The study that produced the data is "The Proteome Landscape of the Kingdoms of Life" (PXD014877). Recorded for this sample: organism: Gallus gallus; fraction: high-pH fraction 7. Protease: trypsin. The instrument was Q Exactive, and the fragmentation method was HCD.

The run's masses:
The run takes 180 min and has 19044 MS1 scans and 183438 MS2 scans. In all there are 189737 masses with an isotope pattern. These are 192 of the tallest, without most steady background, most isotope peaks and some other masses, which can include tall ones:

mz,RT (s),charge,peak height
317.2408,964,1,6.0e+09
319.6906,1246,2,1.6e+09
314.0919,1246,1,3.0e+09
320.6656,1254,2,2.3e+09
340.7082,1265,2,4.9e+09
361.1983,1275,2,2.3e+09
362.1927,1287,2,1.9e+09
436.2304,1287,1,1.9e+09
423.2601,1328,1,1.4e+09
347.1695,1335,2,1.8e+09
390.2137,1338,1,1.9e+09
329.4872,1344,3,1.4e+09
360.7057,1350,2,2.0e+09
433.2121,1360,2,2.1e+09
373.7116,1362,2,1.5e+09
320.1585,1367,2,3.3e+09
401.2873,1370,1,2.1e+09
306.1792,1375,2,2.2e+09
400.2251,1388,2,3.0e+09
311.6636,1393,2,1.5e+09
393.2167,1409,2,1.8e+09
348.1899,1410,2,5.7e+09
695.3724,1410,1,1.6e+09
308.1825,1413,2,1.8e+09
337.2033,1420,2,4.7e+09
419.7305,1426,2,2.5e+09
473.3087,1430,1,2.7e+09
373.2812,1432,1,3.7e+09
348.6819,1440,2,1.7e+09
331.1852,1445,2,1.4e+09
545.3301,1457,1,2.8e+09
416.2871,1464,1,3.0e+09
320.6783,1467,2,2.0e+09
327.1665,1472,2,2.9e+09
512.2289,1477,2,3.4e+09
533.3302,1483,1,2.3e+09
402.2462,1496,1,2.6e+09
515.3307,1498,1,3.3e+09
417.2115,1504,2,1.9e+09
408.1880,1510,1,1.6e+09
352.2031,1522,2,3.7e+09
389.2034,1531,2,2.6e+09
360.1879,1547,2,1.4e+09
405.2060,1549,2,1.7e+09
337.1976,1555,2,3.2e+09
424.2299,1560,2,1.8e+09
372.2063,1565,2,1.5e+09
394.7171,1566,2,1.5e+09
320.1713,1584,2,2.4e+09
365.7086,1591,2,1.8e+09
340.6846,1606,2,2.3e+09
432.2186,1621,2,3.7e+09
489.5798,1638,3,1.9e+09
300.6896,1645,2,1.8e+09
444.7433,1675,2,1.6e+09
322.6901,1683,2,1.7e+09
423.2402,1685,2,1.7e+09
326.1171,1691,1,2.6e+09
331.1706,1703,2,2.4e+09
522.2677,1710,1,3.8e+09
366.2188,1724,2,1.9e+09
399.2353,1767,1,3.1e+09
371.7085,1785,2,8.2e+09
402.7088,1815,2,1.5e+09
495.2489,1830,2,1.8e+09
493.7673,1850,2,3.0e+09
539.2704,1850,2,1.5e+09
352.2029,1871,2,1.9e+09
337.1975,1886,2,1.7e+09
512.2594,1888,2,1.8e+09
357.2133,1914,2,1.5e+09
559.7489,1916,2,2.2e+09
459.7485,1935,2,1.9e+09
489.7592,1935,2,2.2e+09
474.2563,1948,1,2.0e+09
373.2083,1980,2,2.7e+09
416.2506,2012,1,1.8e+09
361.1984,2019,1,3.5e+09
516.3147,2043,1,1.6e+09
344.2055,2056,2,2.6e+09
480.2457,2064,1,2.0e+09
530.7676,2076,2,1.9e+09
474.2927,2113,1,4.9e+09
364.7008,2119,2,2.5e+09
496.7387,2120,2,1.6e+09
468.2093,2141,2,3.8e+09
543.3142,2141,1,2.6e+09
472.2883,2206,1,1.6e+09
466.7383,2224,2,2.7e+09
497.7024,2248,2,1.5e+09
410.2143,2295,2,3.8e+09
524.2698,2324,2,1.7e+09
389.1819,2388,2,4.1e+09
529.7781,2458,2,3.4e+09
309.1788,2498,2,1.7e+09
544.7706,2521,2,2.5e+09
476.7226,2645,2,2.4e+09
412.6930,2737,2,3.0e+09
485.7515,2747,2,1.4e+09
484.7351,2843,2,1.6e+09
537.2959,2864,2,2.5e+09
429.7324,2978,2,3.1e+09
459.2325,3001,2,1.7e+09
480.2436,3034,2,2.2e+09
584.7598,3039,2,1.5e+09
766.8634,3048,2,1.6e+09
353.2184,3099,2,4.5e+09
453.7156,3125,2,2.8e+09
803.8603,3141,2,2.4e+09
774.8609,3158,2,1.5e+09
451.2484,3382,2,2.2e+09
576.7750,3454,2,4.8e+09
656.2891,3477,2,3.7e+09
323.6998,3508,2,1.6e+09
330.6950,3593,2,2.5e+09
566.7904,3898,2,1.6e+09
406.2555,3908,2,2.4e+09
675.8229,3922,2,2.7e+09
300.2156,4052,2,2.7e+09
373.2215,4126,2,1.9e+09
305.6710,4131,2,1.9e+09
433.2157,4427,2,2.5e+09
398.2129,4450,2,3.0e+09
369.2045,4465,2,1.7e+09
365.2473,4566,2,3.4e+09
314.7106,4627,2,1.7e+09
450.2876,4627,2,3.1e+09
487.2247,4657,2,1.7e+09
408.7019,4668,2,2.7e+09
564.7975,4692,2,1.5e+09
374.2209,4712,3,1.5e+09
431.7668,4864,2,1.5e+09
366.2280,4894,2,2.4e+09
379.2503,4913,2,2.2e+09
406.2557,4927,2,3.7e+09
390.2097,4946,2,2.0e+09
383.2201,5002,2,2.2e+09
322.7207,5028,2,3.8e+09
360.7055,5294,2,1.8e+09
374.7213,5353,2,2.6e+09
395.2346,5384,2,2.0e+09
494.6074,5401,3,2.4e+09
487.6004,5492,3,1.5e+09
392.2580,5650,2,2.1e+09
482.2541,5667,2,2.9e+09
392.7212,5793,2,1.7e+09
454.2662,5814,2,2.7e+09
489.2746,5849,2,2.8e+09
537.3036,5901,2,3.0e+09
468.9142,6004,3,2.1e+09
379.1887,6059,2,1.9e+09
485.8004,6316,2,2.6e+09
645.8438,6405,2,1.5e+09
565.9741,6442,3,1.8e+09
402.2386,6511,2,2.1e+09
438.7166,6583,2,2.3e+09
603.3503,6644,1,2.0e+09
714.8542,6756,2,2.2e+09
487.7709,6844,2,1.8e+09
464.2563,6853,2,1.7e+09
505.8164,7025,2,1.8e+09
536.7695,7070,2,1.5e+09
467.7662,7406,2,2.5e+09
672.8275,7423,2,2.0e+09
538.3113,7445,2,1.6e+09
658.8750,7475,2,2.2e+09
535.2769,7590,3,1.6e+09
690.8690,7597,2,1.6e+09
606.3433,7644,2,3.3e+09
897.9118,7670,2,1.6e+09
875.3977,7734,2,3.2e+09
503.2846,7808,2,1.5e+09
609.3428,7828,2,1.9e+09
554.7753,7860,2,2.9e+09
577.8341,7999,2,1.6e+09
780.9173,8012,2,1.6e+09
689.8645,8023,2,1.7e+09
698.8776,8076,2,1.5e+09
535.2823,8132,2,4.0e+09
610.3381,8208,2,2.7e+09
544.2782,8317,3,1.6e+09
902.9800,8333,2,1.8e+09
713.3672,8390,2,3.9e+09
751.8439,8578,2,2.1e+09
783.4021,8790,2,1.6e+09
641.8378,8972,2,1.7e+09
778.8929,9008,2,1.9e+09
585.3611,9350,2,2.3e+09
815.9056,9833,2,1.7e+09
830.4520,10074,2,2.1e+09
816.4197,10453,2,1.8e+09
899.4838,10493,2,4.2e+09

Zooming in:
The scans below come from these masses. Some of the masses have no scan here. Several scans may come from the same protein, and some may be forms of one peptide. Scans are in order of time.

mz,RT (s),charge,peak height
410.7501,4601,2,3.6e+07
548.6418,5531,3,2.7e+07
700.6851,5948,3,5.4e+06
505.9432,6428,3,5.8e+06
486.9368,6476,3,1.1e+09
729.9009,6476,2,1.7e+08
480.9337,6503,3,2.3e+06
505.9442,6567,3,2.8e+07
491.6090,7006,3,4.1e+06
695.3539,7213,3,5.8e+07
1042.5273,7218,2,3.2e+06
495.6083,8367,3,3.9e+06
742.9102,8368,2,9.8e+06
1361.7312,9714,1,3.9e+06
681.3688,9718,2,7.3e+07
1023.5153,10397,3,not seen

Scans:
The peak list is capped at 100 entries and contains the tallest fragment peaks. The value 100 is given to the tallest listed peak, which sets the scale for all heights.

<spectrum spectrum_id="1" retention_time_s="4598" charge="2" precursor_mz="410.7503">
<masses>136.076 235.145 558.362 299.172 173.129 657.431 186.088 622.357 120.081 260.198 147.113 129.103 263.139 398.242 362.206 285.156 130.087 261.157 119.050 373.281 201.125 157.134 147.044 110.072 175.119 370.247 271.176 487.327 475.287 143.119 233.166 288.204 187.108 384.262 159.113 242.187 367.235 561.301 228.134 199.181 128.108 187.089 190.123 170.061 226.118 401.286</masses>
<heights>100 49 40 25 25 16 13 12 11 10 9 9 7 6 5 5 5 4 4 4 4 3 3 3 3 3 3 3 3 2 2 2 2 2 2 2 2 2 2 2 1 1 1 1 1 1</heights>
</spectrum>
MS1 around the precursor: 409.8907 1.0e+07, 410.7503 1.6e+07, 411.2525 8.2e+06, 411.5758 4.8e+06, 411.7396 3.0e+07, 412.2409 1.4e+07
Explained peaks: {"y(1) +K": 147.113, "y(2) +L": 260.198, "y(3) +L": 373.281, "y(4) +N": 487.327, "y(5) +A": 558.362, "y(6) +V": 657.431, "b(2) +YV": 263.139, "b(5) +ANL": 561.301, "y(1)-H2O": 129.103, "y(1)-NH3": 130.087, "y(2)-H2O": 242.187, "a(2)": 235.145, "int AN": 186.088, "int NL": 228.134, "int VAN": 285.156, "int ANL": 299.172, "int VANL": 398.242, "imm(Y)": 136.076, "int AN M+1": 187.089}
Hits:
* YVANLLK: 45%
* YVANLIK: 45%

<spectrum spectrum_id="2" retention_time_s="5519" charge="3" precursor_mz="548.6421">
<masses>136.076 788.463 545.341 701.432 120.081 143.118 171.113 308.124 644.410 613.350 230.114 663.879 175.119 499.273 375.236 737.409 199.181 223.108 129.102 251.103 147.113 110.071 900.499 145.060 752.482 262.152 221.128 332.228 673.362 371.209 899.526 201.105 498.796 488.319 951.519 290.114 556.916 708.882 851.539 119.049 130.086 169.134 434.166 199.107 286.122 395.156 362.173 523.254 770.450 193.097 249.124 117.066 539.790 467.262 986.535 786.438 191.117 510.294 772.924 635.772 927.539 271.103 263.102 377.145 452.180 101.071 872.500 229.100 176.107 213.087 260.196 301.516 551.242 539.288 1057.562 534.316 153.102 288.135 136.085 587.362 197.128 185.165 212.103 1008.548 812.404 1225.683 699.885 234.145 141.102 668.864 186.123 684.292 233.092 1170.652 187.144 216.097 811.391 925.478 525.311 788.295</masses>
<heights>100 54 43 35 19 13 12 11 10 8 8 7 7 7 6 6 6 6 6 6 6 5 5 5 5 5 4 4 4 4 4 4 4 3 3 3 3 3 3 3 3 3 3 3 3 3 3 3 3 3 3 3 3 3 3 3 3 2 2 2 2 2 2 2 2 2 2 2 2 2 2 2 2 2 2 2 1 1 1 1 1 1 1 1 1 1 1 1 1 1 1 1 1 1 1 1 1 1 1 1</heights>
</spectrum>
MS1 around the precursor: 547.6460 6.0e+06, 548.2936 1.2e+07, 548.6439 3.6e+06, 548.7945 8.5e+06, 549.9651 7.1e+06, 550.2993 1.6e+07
Explained peaks: {"y(1) +K": 147.113, "y(2) +K[Carbamidomethyl]": 332.228, "y(6)": 752.482, "y(7) +V": 851.539, "y(11)": 1225.683, "y(11)^2": 613.350, "y(12)^2 +T": 663.879, "y(13)^2 +F": 737.409, "y(14)^2 +A": 772.924, "b(2) +VA": 171.113, "y(1)-H2O": 129.102, "y(1)-NH3": 130.086, "b(2)-H2O": 153.102, "a(2)": 143.118, "imm(H)": 110.071, "imm(F)": 120.081}
Hits:
* VAFTGSTEVGHLIK[Carbamidomethyl]K: 70%
* something else: 30%

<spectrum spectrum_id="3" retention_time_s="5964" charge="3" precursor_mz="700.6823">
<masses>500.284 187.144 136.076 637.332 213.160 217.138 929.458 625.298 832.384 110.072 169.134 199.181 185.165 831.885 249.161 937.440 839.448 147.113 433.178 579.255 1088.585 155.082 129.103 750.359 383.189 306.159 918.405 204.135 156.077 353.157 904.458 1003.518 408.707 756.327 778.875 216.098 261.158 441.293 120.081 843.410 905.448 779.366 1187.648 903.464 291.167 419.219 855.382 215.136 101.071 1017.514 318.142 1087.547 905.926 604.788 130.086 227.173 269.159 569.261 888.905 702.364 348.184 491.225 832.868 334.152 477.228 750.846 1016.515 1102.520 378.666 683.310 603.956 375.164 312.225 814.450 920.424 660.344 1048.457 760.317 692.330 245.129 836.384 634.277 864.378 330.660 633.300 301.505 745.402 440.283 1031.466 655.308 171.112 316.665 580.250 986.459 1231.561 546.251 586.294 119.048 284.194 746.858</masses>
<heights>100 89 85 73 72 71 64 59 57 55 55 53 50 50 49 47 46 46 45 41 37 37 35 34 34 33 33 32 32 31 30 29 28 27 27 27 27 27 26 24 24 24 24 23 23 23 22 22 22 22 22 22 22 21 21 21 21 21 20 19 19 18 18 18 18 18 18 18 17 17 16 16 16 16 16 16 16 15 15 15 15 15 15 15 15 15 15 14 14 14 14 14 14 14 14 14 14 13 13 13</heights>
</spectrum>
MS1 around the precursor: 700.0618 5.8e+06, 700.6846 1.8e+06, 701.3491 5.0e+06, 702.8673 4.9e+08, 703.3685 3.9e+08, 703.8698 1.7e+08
Explained peaks: {"y(1) +K": 147.113, "y(6)": 760.317, "y(8) +SA": 918.405, "y(9) +I": 1031.466, "y(10) +A": 1102.520, "y(15)^2": 750.359, "y(16)^2 +G": 778.875, "y(18)^2 +GY": 888.905, "y(19)^2 +P": 937.440, "y(19)^3": 625.298, "b(2) +II": 227.173, "y(1)-H2O": 129.103, "y(1)-NH3": 130.086, "a(2)": 199.181, "imm(H)": 110.072, "imm(Y)": 136.076}
Hits:
* IIPGYGPTAGAAISAHM[Oxidation]DVDK: 85%
* something else: 15%

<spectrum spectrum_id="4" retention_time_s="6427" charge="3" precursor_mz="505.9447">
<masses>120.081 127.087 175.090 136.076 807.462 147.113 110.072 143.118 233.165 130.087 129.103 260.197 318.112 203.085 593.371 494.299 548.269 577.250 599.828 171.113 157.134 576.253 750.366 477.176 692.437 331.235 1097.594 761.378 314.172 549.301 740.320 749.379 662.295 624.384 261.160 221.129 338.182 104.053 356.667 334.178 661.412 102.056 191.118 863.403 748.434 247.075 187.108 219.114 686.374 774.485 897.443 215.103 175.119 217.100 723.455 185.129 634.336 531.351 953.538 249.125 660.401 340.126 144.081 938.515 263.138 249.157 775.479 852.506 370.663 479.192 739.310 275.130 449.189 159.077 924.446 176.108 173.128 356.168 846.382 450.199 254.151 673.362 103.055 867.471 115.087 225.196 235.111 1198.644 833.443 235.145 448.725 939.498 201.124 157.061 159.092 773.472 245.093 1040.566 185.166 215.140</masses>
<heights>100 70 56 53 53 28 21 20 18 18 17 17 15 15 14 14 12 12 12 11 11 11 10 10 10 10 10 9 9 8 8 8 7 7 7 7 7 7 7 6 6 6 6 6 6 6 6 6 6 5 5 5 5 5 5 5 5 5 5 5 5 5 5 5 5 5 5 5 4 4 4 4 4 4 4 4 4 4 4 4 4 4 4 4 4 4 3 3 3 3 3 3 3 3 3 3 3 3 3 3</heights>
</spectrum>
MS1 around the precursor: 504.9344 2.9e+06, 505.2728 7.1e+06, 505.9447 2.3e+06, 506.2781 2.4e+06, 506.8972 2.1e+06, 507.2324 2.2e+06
Explained peaks: {"y(1) +K": 147.113, "y(2) +I": 260.197, "y(5) +GH[Carbamidomethyl]L": 624.384, "y(6) +V": 723.455, "y(7) +E": 852.506, "y(8) +T": 953.538, "y(9) +S": 1040.566, "y(10) +G": 1097.594, "y(10)^2": 549.301, "y(11) +T": 1198.644, "y(11)^2": 599.828, "y(12)^2 +F": 673.362, "b(2) +VA": 171.113, "y(1)-H2O": 129.103, "y(1)-NH3": 130.087, "a(2)": 143.118, "imm(E)": 102.056, "imm(H)": 110.072, "imm(F)": 120.081}
Hits:
* VAFTGSTEVGH[Carbamidomethyl]LIK: 70%
* something else: 30%

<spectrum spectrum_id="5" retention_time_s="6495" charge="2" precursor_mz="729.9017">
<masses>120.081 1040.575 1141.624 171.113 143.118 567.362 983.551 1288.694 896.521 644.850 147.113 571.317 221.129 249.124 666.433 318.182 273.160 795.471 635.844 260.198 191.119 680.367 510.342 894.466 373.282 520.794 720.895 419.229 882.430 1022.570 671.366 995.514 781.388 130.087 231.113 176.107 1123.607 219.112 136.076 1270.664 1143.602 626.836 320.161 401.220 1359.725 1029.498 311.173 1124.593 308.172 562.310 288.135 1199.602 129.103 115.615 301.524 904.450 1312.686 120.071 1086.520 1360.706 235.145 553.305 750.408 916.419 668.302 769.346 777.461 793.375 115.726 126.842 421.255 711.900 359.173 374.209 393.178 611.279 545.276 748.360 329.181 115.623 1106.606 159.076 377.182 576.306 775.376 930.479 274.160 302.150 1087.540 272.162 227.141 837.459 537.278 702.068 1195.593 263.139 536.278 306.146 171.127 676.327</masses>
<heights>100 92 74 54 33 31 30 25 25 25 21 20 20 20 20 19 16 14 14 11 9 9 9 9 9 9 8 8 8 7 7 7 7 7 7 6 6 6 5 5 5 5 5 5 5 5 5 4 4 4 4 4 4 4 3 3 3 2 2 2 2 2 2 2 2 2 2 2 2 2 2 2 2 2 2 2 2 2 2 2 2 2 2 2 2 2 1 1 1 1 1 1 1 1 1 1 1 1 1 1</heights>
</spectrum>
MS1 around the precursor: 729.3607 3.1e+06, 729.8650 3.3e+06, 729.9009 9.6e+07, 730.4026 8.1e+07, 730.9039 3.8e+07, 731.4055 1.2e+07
Explained peaks: {"y(1) +K": 147.113, "y(2) +I": 260.198, "y(3) +L": 373.282, "y(4) +H": 510.342, "y(5) +G": 567.362, "y(6) +V": 666.433, "y(7) +E": 795.471, "y(8) +T": 896.521, "y(9) +S": 983.551, "y(10) +G": 1040.575, "y(10)^2": 520.794, "y(11) +T": 1141.624, "y(11)^2": 571.317, "y(12) +F": 1288.694, "y(12)^2": 644.850, "y(13) +A": 1359.725, "y(13)^2": 680.367, "b(2) +VA": 171.113, "b(3) +F": 318.182, "b(4) +T": 419.229, "b(8)": 793.375, "b(11) +VGH": 1086.520, "b(12) +L": 1199.602, "b(13) +I": 1312.686, "y(1)-H2O": 129.103, "y(1)-NH3": 130.087, "y(7)-H2O": 777.461, "y(10)-H2O": 1022.570, "y(11)-H2O": 1123.607, "y(11)-NH3": 1124.593, "y(11)-H2O^2": 562.310, "y(12)-H2O^2": 635.844, "y(13)-H2O^2": 671.366, "b(4)-H2O": 401.220, "b(6)-H2O": 545.276, "a(2)": 143.118, "precursor-H2O^2": 720.895, "int TG": 159.076, "int AF-CO": 191.119, "int AF": 219.112, "int FT-CO": 221.129, "int FT-H2O": 231.113, "int FT": 249.124, "int FTG-H2O": 288.135, "int AFT-H2O": 302.150, "int FTG": 306.146, "int GHL": 308.172, "int AFT": 320.161, "int AFTG": 377.182, "int FTGS": 393.178, "int GHLI": 421.255, "imm(F)": 120.081}
Hits:
* VAFTGSTEVGHLIK: 99%

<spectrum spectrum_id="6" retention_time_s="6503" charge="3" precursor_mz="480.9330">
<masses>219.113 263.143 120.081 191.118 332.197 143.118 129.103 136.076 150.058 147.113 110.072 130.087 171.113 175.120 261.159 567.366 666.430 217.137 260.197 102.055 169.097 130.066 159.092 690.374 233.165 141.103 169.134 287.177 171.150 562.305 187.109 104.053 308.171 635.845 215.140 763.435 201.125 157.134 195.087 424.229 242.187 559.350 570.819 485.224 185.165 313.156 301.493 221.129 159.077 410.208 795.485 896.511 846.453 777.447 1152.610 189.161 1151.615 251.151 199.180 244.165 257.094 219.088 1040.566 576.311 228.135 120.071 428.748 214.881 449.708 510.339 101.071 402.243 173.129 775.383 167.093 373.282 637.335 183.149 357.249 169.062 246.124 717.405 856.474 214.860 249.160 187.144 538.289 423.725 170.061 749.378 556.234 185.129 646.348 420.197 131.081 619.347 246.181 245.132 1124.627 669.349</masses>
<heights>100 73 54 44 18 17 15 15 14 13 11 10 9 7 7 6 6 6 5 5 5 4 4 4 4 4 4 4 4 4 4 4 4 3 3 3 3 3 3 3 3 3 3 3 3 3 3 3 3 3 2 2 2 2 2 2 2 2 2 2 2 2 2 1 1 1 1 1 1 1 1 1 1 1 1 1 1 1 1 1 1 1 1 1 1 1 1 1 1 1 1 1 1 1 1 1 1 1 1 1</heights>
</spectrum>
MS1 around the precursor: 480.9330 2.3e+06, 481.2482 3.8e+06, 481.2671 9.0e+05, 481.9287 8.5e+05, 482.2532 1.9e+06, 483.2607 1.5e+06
Against scan 5, this peptide measures about 18.01 Da lighter. Recurring here: that scan's y(2), y(3), y(4), y(5), y(6), y(7), y(8) and y(10). Moved by the same mass, divided by the ion's charge: that scan's y(11)^2 to 562.305, y(12)^2 to 635.845.
Explained peaks: {"y(1) +K": 147.113, "y(2) +I": 260.197, "y(3) +L": 373.282, "y(3)^2": 187.144, "y(4) +H": 510.339, "y(5) +G": 567.366, "y(6) +V": 666.430, "y(7) +E": 795.485, "y(8) +T": 896.511, "y(10) +GS": 1040.566, "y(11)^2 +T[Dehydrated]": 562.305, "y(12)^2 +F": 635.845, "y(12)^3": 424.229, "b(2) +VA": 171.113, "y(1)-H2O": 129.103, "y(1)-NH3": 130.087, "y(2)-H2O": 242.187, "y(7)-H2O": 777.447, "a(2)": 143.118, "int GHL": 308.171, "imm(E)": 102.055, "imm(H)": 110.072, "imm(F)": 120.081}
Hits:
* VAFT[Dehydrated]GSTEVGHLIK: 60%
* VAFTGS[Dehydrated]TEVGHLIK: 10%
* something else: 30%

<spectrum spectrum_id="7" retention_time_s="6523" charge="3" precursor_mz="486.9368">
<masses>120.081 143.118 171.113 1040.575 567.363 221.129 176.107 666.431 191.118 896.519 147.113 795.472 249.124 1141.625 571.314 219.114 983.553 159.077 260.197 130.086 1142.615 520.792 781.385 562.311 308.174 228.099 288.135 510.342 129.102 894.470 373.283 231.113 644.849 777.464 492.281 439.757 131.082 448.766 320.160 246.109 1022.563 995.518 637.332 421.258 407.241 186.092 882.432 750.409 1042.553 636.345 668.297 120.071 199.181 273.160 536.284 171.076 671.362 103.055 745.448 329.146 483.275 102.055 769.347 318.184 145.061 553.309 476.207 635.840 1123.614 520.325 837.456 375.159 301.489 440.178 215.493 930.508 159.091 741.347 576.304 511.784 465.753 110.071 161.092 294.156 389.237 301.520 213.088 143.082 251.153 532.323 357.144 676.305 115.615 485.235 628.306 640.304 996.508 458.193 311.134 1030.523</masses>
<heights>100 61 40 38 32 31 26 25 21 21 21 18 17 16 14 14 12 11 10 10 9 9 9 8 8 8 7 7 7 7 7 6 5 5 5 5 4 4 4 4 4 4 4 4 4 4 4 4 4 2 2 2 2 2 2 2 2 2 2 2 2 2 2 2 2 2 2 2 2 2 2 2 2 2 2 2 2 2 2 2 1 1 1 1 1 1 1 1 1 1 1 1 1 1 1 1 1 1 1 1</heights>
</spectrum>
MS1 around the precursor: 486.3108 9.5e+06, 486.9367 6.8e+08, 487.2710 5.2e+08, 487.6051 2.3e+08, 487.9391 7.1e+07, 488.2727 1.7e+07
The same neutral mass as scan 5, at another charge and at about the same time. The peaks in common include scan 5's y(7), y(8), y(9), y(10), y(10)^2, y(11), y(11)^2 and y(12)^2.
Explained peaks: {"y(1) +K": 147.113, "y(2) +I": 260.197, "y(3) +L": 373.283, "y(4) +H": 510.342, "y(5) +G": 567.363, "y(6) +V": 666.431, "y(7) +E": 795.472, "y(8) +T": 896.519, "y(8)^2": 448.766, "y(9) +S": 983.553, "y(9)^2": 492.281, "y(10) +G": 1040.575, "y(10)^2": 520.792, "y(11) +T": 1141.625, "y(11)^2": 571.314, "y(12)^2 +F": 644.849, "b(2) +VA": 171.113, "b(3) +F": 318.184, "y(1)-H2O": 129.102, "y(1)-NH3": 130.086, "y(7)-H2O": 777.464, "y(7)-H2O^2": 389.237, "y(8)-H2O^2": 439.757, "y(9)-H2O^2": 483.275, "y(10)-H2O": 1022.563, "y(10)-H2O^2": 511.784, "y(11)-H2O": 1123.614, "y(11)-H2O^2": 562.311, "y(12)-H2O^2": 635.840, "y(13)-H2O^2": 671.362, "a(2)": 143.118, "int TG-CO": 131.082, "int GS": 145.061, "int TG": 159.077, "int AF-CO": 191.118, "int AF": 219.114, "int FT-CO": 221.129, "int TGS-H2O": 228.099, "int FT-H2O": 231.113, "int TGS": 246.109, "int FT": 249.124, "int HL": 251.153, "int VGH": 294.156, "int GHL": 308.174, "int AFT": 320.160, "int VGHL": 407.241, "int GHLI": 421.258, "imm(E)": 102.055, "imm(H)": 110.071, "imm(F)": 120.081, "y(12)-H2O^2 M+1": 636.345}
Hits:
* VAFTGSTEVGHLIK: 99%

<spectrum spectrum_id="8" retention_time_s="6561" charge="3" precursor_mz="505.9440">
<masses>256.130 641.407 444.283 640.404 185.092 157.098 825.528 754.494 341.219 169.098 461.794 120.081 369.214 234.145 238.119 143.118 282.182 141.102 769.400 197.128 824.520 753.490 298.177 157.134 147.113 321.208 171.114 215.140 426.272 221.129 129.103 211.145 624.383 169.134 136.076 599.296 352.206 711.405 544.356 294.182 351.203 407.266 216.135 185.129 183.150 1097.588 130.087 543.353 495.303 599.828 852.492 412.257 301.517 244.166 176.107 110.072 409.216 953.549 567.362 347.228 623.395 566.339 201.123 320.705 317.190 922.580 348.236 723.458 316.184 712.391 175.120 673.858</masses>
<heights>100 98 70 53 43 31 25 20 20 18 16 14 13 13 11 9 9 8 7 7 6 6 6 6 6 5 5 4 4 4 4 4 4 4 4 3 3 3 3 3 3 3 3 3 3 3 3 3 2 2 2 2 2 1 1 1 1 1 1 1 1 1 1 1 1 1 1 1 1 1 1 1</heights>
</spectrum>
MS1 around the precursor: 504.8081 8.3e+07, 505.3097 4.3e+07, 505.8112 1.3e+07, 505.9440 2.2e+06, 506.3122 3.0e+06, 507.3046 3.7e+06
Explained peaks: {"y(1) +K": 147.113, "y(4) +H[Carbamidomethyl]LI": 567.362, "y(5) +G": 624.383, "y(6) +V": 723.458, "y(7) +E": 852.492, "y(8) +T": 953.549, "y(10) +GS": 1097.588, "y(11)^2 +T": 599.828, "b(2) +VA": 171.114, "y(1)-H2O": 129.103, "y(1)-NH3": 130.087, "a(2)": 143.118, "imm(H)": 110.072, "imm(F)": 120.081}
Hits:
* VAFTGSTEVGH[Carbamidomethyl]LIK: 40%
* LVAQMRNC[Carbamidomethyl]VPISK: 10%
* something else: 50%

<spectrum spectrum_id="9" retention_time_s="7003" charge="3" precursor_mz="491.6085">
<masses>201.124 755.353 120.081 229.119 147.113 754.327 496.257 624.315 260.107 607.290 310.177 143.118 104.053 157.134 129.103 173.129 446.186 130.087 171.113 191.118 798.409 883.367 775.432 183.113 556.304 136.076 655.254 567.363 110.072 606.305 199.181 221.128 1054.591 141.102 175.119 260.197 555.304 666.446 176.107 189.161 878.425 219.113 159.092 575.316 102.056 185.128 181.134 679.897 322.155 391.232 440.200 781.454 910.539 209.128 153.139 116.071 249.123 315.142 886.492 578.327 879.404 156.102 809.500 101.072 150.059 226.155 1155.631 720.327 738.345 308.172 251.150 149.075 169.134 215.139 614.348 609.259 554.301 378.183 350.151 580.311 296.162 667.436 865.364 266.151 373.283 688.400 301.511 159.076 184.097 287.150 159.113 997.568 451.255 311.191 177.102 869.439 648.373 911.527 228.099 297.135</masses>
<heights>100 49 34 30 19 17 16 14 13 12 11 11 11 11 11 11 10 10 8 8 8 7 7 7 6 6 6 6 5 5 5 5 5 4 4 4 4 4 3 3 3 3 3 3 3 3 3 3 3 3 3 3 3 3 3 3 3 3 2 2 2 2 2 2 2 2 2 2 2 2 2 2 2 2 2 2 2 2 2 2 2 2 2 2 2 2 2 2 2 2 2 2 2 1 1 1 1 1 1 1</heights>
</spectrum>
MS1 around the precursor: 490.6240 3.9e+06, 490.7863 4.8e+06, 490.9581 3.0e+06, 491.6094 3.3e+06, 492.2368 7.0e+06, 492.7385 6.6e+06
Against scan 5, the neutral mass is about 14.01 Da heavier. Recurring here: scan 5's b(2), y(1), y(2), y(3) and y(5). Moved by the same mass: that scan's y(7) to 809.500, y(8) to 910.539, y(9) to 997.568, y(10) to 1054.591, y(11) to 1155.631.
Explained peaks: {"y(1) +K": 147.113, "y(2) +I": 260.197, "y(3) +L": 373.283, "y(5) +GH": 567.363, "y(7) +E[Methyl]V": 809.500, "y(8) +T": 910.539, "y(9) +S": 997.568, "y(10) +G": 1054.591, "y(11) +T": 1155.631, "y(11)^2": 578.327, "b(2) +VA": 171.113, "y(1)-H2O": 129.103, "y(1)-NH3": 130.087, "a(2)": 143.118, "imm(H)": 110.072, "imm(F)": 120.081}
Hits:
* VAFTGSTE[Methyl]VGHLIK: 75%
* something else: 25%

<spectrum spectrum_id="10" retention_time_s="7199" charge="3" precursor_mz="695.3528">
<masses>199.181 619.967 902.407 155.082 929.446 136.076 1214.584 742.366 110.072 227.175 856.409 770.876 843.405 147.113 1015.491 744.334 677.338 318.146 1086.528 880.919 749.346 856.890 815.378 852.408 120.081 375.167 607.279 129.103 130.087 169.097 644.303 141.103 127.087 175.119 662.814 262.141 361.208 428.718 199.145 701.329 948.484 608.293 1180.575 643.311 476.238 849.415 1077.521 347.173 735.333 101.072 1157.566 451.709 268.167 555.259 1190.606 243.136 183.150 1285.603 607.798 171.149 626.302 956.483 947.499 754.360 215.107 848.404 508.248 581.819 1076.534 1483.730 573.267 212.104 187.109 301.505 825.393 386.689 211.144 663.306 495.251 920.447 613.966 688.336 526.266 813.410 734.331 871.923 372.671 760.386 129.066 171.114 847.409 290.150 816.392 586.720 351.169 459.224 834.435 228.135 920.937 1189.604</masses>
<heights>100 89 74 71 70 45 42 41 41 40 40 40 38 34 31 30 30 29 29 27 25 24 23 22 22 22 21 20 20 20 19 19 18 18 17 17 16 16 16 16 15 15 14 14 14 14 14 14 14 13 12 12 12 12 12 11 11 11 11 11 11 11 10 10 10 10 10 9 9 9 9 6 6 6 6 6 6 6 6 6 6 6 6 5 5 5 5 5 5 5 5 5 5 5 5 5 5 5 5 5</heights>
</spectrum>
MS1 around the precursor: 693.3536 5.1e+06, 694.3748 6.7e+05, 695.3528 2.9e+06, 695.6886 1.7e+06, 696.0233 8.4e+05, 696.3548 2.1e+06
Relative to scan 3, this peptide measures about 15.99 Da lighter. Recurring here: scan 3's b(2) and y(1). Moved by the same mass, divided by the ion's charge: scan 3's y(6) to 744.334, y(8) to 902.407, y(9) to 1015.491, y(10) to 1086.528, y(15)^2 to 742.366.
Explained peaks: {"y(1) +K": 147.113, "y(2) +D": 262.141, "y(3) +V": 361.208, "y(4) +D": 476.238, "y(5) +M": 607.279, "y(6) +H": 744.334, "y(6)^2": 372.671, "y(7) +A": 815.378, "y(8) +S": 902.407, "y(8)^2": 451.709, "y(9) +I": 1015.491, "y(9)^2": 508.248, "y(10) +A": 1086.528, "y(11) +A": 1157.566, "y(12) +G": 1214.584, "y(12)^2": 607.798, "y(13)^2 +A": 643.311, "y(15) +PT": 1483.730, "y(15)^2": 742.366, "y(16)^2 +G": 770.876, "y(17)^2 +Y": 852.408, "y(18)^2 +G": 880.919, "y(19)^2 +P": 929.446, "y(19)^3": 619.967, "b(2) +II": 227.175, "y(1)-H2O": 129.103, "y(1)-NH3": 130.087, "y(17)-H2O^2": 843.405, "y(18)-H2O^2": 871.923, "y(19)-H2O^2": 920.447, "y(19)-NH3^2": 920.937, "a(2)": 199.181, "int AG-CO": 101.072, "int PG-CO": 127.087, "int AG": 129.066, "int PG": 155.082, "int IP-CO": 183.150, "int IP": 211.144, "int IPG": 268.167, "int PGY": 318.146, "int PGYG": 375.167, "int PGYGPT": 573.267, "imm(H)": 110.072, "imm(Y)": 136.076}
Hits:
* IIPGYGPTAGAAISAHMDVDK: 99%

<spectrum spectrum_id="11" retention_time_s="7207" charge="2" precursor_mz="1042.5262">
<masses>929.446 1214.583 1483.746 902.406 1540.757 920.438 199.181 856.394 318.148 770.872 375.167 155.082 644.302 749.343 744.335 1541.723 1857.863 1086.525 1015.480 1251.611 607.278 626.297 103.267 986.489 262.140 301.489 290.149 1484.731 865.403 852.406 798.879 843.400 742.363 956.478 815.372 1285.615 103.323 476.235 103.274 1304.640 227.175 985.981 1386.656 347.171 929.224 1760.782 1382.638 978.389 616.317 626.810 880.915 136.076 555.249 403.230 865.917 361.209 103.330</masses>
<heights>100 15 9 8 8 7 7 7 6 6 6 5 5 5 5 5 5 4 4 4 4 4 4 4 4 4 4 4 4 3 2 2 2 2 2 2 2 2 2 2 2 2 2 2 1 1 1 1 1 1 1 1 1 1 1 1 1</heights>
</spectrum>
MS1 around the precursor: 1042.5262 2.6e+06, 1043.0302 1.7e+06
Same neutral mass as scan 10, in a different charge state and at about the same time. Shared peaks include scan 10's y(10), y(12), y(15), y(15)^2, y(16)^2, y(17)^2, y(18)^2 and y(19)^2.
Explained peaks: {"y(2) +DK": 262.140, "y(3) +V": 361.209, "y(4) +D": 476.235, "y(5) +M": 607.278, "y(6) +H": 744.335, "y(7) +A": 815.372, "y(8) +S": 902.406, "y(9) +I": 1015.480, "y(10) +A": 1086.525, "y(12) +GA": 1214.583, "y(13) +A": 1285.615, "y(14) +T": 1386.656, "y(15) +P": 1483.746, "y(15)^2": 742.363, "y(16) +G": 1540.757, "y(16)^2": 770.872, "y(17)^2 +Y": 852.406, "y(18)^2 +G": 880.915, "y(19) +P": 1857.863, "y(19)^2": 929.446, "y(20)^2 +I": 985.981, "b(2) +II": 227.175, "y(17)-H2O^2": 843.400, "y(19)-H2O^2": 920.438, "a(2)": 199.181, "int PG": 155.082, "int PGYG": 375.167, "imm(Y)": 136.076, "y(20)^2 M+1": 986.489}
Hits:
* IIPGYGPTAGAAISAHMDVDK: 99%

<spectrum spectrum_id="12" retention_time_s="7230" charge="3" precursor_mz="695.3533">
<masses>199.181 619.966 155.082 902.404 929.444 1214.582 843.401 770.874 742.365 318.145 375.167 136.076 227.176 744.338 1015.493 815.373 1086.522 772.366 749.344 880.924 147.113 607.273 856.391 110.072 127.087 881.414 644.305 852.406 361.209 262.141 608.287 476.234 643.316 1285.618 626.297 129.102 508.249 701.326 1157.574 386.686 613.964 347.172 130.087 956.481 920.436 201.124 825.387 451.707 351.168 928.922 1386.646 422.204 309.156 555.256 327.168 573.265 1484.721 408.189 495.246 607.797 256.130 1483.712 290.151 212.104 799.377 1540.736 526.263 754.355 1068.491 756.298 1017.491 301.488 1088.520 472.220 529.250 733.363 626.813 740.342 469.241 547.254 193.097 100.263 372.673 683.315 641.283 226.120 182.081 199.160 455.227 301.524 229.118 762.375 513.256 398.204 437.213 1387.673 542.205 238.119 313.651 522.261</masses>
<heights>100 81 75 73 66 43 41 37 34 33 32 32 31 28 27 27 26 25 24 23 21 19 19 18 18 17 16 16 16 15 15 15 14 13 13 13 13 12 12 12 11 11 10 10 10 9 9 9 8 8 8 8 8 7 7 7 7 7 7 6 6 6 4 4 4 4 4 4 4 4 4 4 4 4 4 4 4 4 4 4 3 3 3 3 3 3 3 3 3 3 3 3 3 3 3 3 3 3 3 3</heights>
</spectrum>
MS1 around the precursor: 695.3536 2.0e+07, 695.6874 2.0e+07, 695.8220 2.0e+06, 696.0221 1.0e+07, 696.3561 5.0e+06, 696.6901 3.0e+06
The same neutral mass as scan 11, in a different charge state and at about the same time. Shared peaks include scan 11's y(12), y(13), y(15)^2, y(16), y(16)^2, y(17)^2, y(18)^2 and y(19)^2.
Explained peaks: {"y(1) +K": 147.113, "y(2) +D": 262.141, "y(3) +V": 361.209, "y(4) +D": 476.234, "y(5) +M": 607.273, "y(6) +H": 744.338, "y(6)^2": 372.673, "y(7) +A": 815.373, "y(7)^2": 408.189, "y(8) +S": 902.404, "y(8)^2": 451.707, "y(9) +I": 1015.493, "y(9)^2": 508.249, "y(10) +A": 1086.522, "y(11) +A": 1157.574, "y(12) +G": 1214.582, "y(12)^2": 607.797, "y(13) +A": 1285.618, "y(13)^2": 643.316, "y(15) +PT": 1483.712, "y(15)^2": 742.365, "y(16) +G": 1540.736, "y(16)^2": 770.874, "y(17)^2 +Y": 852.406, "y(18)^2 +G": 880.924, "y(19)^2 +P": 929.444, "y(19)^3": 619.966, "b(2) +II": 227.176, "y(1)-H2O": 129.102, "y(1)-NH3": 130.087, "y(15)-H2O^2": 733.363, "y(16)-NH3^2": 762.375, "y(17)-H2O^2": 843.401, "y(19)-H2O^2": 920.436, "a(2)": 199.181, "int PG-CO": 127.087, "int PG": 155.082, "int IS": 201.124, "int GPT-H2O": 238.119, "int GPT": 256.130, "int PGY": 318.145, "int GPTA": 327.168, "int PGYG": 375.167, "int PTAGA": 398.204, "int PTAGAA": 469.241, "int PGYGP": 472.220, "int PGYGPT": 573.265, "imm(H)": 110.072, "imm(Y)": 136.076, "y(15) M+1": 1484.721}
Hits:
* IIPGYGPTAGAAISAHMDVDK: 99%

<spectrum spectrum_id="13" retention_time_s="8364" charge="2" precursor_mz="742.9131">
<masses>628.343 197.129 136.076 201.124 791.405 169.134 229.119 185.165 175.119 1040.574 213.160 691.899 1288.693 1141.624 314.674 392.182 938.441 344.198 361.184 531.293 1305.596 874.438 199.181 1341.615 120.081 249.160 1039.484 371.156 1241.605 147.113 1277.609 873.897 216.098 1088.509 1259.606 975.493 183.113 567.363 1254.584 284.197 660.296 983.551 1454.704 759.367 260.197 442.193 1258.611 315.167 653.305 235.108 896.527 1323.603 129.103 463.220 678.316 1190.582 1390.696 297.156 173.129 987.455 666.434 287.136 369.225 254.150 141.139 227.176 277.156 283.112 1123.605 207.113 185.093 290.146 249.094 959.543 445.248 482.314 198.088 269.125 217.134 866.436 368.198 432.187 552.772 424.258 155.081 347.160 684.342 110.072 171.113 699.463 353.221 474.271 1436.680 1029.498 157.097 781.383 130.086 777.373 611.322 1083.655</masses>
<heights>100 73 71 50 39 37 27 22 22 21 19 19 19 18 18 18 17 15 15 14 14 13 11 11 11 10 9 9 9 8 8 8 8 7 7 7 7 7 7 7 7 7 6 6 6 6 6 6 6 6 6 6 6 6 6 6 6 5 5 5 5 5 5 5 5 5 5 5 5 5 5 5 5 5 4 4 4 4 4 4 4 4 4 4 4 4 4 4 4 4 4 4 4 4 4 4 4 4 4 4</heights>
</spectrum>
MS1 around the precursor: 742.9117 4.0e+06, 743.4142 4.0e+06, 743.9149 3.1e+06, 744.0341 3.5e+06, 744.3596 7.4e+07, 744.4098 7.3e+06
Compared with scan 5, this peptide measures about 26.02 Da heavier. The peaks in common include that scan's y(2), y(5), y(6), y(8), y(9), y(10), y(11) and y(12). Moved by the same mass: that scan's b(3) to 344.198, b(4) to 445.248.
Explained peaks: {"y(1) +K": 147.113, "y(2) +I": 260.197, "y(5) +GHL": 567.363, "y(6) +V": 666.434, "y(8) +TE": 896.527, "y(9) +S": 983.551, "y(10) +G": 1040.574, "y(11) +T": 1141.624, "y(12) +F": 1288.693, "b(2) +[Delta:H(2)C(2)]-VA": 197.129, "b(3) +F": 344.198, "b(4) +T": 445.248, "b(10)": 975.493, "y(1)-H2O": 129.103, "y(1)-NH3": 130.086, "y(11)-H2O": 1123.605, "a(2)": 169.134, "int TGST": 347.160, "imm(H)": 110.072, "imm(F)": 120.081}
Hits:
* [Delta:H(2)C(2)]-VAFTGSTEVGHLIK: 85%
* something else: 15%

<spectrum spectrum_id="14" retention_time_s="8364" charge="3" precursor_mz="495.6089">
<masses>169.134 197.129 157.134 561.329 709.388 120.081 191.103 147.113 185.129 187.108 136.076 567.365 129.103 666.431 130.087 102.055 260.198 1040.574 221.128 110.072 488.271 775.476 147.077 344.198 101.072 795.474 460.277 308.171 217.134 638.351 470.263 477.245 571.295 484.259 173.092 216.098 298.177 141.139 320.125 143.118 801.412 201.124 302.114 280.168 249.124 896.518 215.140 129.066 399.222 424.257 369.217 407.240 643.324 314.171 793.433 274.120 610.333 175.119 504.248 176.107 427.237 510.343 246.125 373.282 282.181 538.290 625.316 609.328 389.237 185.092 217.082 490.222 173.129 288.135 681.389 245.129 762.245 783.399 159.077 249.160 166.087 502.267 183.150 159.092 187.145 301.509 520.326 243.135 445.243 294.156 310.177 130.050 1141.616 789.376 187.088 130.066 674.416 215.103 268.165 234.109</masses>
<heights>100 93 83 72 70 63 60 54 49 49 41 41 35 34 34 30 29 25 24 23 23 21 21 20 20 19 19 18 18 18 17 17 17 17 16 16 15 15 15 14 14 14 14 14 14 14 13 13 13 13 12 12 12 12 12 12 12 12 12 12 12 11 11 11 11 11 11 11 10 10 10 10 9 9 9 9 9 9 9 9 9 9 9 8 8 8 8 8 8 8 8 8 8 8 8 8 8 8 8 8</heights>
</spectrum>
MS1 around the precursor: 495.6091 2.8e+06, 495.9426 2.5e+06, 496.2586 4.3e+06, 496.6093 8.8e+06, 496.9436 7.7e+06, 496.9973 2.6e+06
Same neutral mass as scan 13, in a different charge state and at about the same time. Recurring here: scan 13's b(4), y(1), y(2), y(5), y(6), y(8), y(10) and y(11).
Explained peaks: {"y(1) +K": 147.113, "y(2) +I": 260.198, "y(3) +L": 373.282, "y(3)^2": 187.145, "y(4) +H": 510.343, "y(5) +G": 567.365, "y(6) +V": 666.431, "y(7) +E": 795.474, "y(8) +T": 896.518, "y(10) +GS": 1040.574, "y(11) +T": 1141.616, "b(2) +[Delta:H(2)C(2)]-VA": 197.129, "b(3) +F": 344.198, "b(4) +T": 445.243, "b(5) +G": 502.267, "y(1)-H2O": 129.103, "y(1)-NH3": 130.087, "y(7)-H2O^2": 389.237, "b(4)-H2O": 427.237, "b(5)-H2O": 484.259, "a(2)": 169.134, "int VGH": 294.156, "int GHL": 308.171, "int VGHL": 407.240, "imm(E)": 102.055, "imm(H)": 110.072, "imm(F)": 120.081}
Hits:
* [Delta:H(2)C(2)]-VAFTGSTEVGHLIK: 85%
* something else: 15%

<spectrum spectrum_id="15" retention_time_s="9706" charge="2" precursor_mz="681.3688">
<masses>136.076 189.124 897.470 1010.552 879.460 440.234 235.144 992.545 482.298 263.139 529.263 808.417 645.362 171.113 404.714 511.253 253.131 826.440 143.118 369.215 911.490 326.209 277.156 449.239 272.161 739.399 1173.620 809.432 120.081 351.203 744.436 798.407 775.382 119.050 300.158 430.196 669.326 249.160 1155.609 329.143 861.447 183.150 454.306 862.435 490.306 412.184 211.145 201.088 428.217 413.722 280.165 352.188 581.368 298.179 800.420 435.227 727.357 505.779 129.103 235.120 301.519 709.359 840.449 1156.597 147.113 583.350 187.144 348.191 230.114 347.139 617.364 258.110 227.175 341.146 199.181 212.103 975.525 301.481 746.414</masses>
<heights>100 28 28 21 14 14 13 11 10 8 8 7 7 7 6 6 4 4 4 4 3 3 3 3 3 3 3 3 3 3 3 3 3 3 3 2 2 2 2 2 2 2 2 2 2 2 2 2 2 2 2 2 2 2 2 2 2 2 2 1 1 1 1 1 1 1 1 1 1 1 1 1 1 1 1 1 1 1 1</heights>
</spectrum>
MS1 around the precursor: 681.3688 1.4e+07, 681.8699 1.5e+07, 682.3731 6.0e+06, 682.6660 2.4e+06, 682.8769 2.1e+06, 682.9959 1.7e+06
Explained peaks: {"y(2) +VA": 189.124, "y(3) +Y": 352.188, "b(2) +VA": 171.113, "b(3) +E": 300.158, "b(4) +Q": 428.217, "b(5) +T": 529.263, "b(7) +PL": 739.399, "b(8) +S": 826.440, "b(9) +A": 897.470, "b(10) +L": 1010.552, "b(11) +Y": 1173.620, "b(5)-H2O": 511.253, "b(8)-H2O": 808.417, "b(9)-H2O": 879.460, "b(10)-H2O": 992.545, "b(11)-H2O": 1155.609, "b(11)-NH3": 1156.597, "a(2)": 143.118, "a(3)": 272.161, "int PL-CO": 183.150, "int AE": 201.088, "int PL": 211.145, "int QT-H2O": 212.103, "int QT": 230.114, "int YV-CO": 235.144, "int LY-CO": 249.160, "int EQ": 258.110, "int YV": 263.139, "int LY": 277.156, "int PLS-H2O": 280.165, "int PLS": 298.179, "int ALY": 348.191, "int PLSA": 369.215, "int AEQT": 430.196, "int SALY": 435.227, "int PLSAL": 482.298, "int PLSALY": 645.362, "imm(Y)": 136.076}
Hits:
* VAEQTPLSALYVA: 99%

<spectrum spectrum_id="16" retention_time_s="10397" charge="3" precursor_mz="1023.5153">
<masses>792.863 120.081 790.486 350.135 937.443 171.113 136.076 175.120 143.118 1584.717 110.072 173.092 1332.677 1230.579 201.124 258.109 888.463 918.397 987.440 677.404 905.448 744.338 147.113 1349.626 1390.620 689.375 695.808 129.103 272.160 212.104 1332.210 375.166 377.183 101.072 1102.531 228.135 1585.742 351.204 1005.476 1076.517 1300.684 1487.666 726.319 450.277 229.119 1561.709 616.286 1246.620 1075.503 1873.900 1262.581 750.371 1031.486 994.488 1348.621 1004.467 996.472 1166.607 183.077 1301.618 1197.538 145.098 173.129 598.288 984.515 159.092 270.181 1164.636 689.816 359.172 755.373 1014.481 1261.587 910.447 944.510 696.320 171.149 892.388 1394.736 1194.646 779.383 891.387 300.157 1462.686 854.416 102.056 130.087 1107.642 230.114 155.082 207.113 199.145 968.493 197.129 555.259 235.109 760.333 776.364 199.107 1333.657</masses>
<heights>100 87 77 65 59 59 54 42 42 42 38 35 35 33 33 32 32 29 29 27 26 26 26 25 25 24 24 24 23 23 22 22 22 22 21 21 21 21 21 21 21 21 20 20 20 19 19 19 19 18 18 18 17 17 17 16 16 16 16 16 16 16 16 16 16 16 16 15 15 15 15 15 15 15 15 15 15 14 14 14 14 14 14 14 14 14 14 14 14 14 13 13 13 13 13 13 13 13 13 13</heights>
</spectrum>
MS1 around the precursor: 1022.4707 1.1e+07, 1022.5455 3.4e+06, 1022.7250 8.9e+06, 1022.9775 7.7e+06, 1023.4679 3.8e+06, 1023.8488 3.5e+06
Explained peaks: {"y(1) +K": 147.113, "y(6)": 760.333, "y(8) +SA": 918.397, "y(9) +I": 1031.486, "y(10) +A": 1102.531, "y(12) +GA": 1230.579, "y(13) +A": 1301.618, "y(15)^2 +PT": 750.371, "y(19)": 1873.900, "y(19)^2": 937.443, "b(3) +EAG": 258.109, "b(8)": 755.373, "b(10) +VN": 968.493, "b(12) +II": 1194.646, "y(1)-H2O": 129.103, "y(1)-NH3": 130.087, "y(19)-CH4SO^2": 905.448, "b(2)-H2O": 183.077, "a(1)": 102.056, "a(2)": 173.092, "a(3)": 230.114, "int AIS": 272.160, "int PPGV": 351.204, "int PGYG": 375.166, "imm(H)": 110.072, "imm(F)": 120.081, "imm(Y)": 136.076}
Hits:
* EAGFPPGVVNIIPGYGPTAGAAISAHM[Oxidation]DVDK picked at isotope +1: 85%
* something else: 15%

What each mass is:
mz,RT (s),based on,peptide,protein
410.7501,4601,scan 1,YVANLLK (I or L uncertain),ALDH2 (or a close relative)
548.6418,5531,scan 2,VAFTGSTEVGHLIK[Carbamidomethyl]K (uncertain),"ALDH2, if the peptide is right"
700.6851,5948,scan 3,IIPGYGPTAGAAISAHM[Oxidation]DVDK,ALDH2
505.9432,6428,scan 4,VAFTGSTEVGH[Carbamidomethyl]LIK (uncertain),"ALDH2, if the peptide is right"
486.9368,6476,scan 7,VAFTGSTEVGHLIK,ALDH2
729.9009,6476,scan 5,VAFTGSTEVGHLIK,ALDH2
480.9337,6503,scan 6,VAFT[Dehydrated]GSTEVGHLIK (uncertain),"ALDH2, if the peptide is right"
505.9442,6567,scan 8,VAFTGSTEVGH[Carbamidomethyl]LIK (only a guess),"ALDH2, if the peptide is right"
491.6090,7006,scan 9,VAFTGSTE[Methyl]VGHLIK (uncertain),"ALDH2, if the peptide is right"
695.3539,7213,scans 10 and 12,IIPGYGPTAGAAISAHMDVDK,ALDH2
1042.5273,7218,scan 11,IIPGYGPTAGAAISAHMDVDK,ALDH2
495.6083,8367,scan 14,[Delta:H(2)C(2)]-VAFTGSTEVGHLIK,ALDH2
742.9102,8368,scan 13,[Delta:H(2)C(2)]-VAFTGSTEVGHLIK,ALDH2
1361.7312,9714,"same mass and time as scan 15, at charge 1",VAEQTPLSALYVA,ALDH2
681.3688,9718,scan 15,VAEQTPLSALYVA,ALDH2
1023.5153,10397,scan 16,EAGFPPGVVNIIPGYGPTAGAAISAHM[Oxidation]DVDK picked at isotope +1,ALDH2

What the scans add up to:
- Scans 1, 3, 5, 7, 10, 11, 12, 13, 14, 15 and 16: 5 peptides of aldehyde dehydrogenase (NAD(+)) (ALDH2, A0A8V1ABW8). These scans cover residues 278-339 of its 585 residues. 1 of the peptides could also come from a close relative. Scans 2, 4, 6, 8 and 9 may belong here too.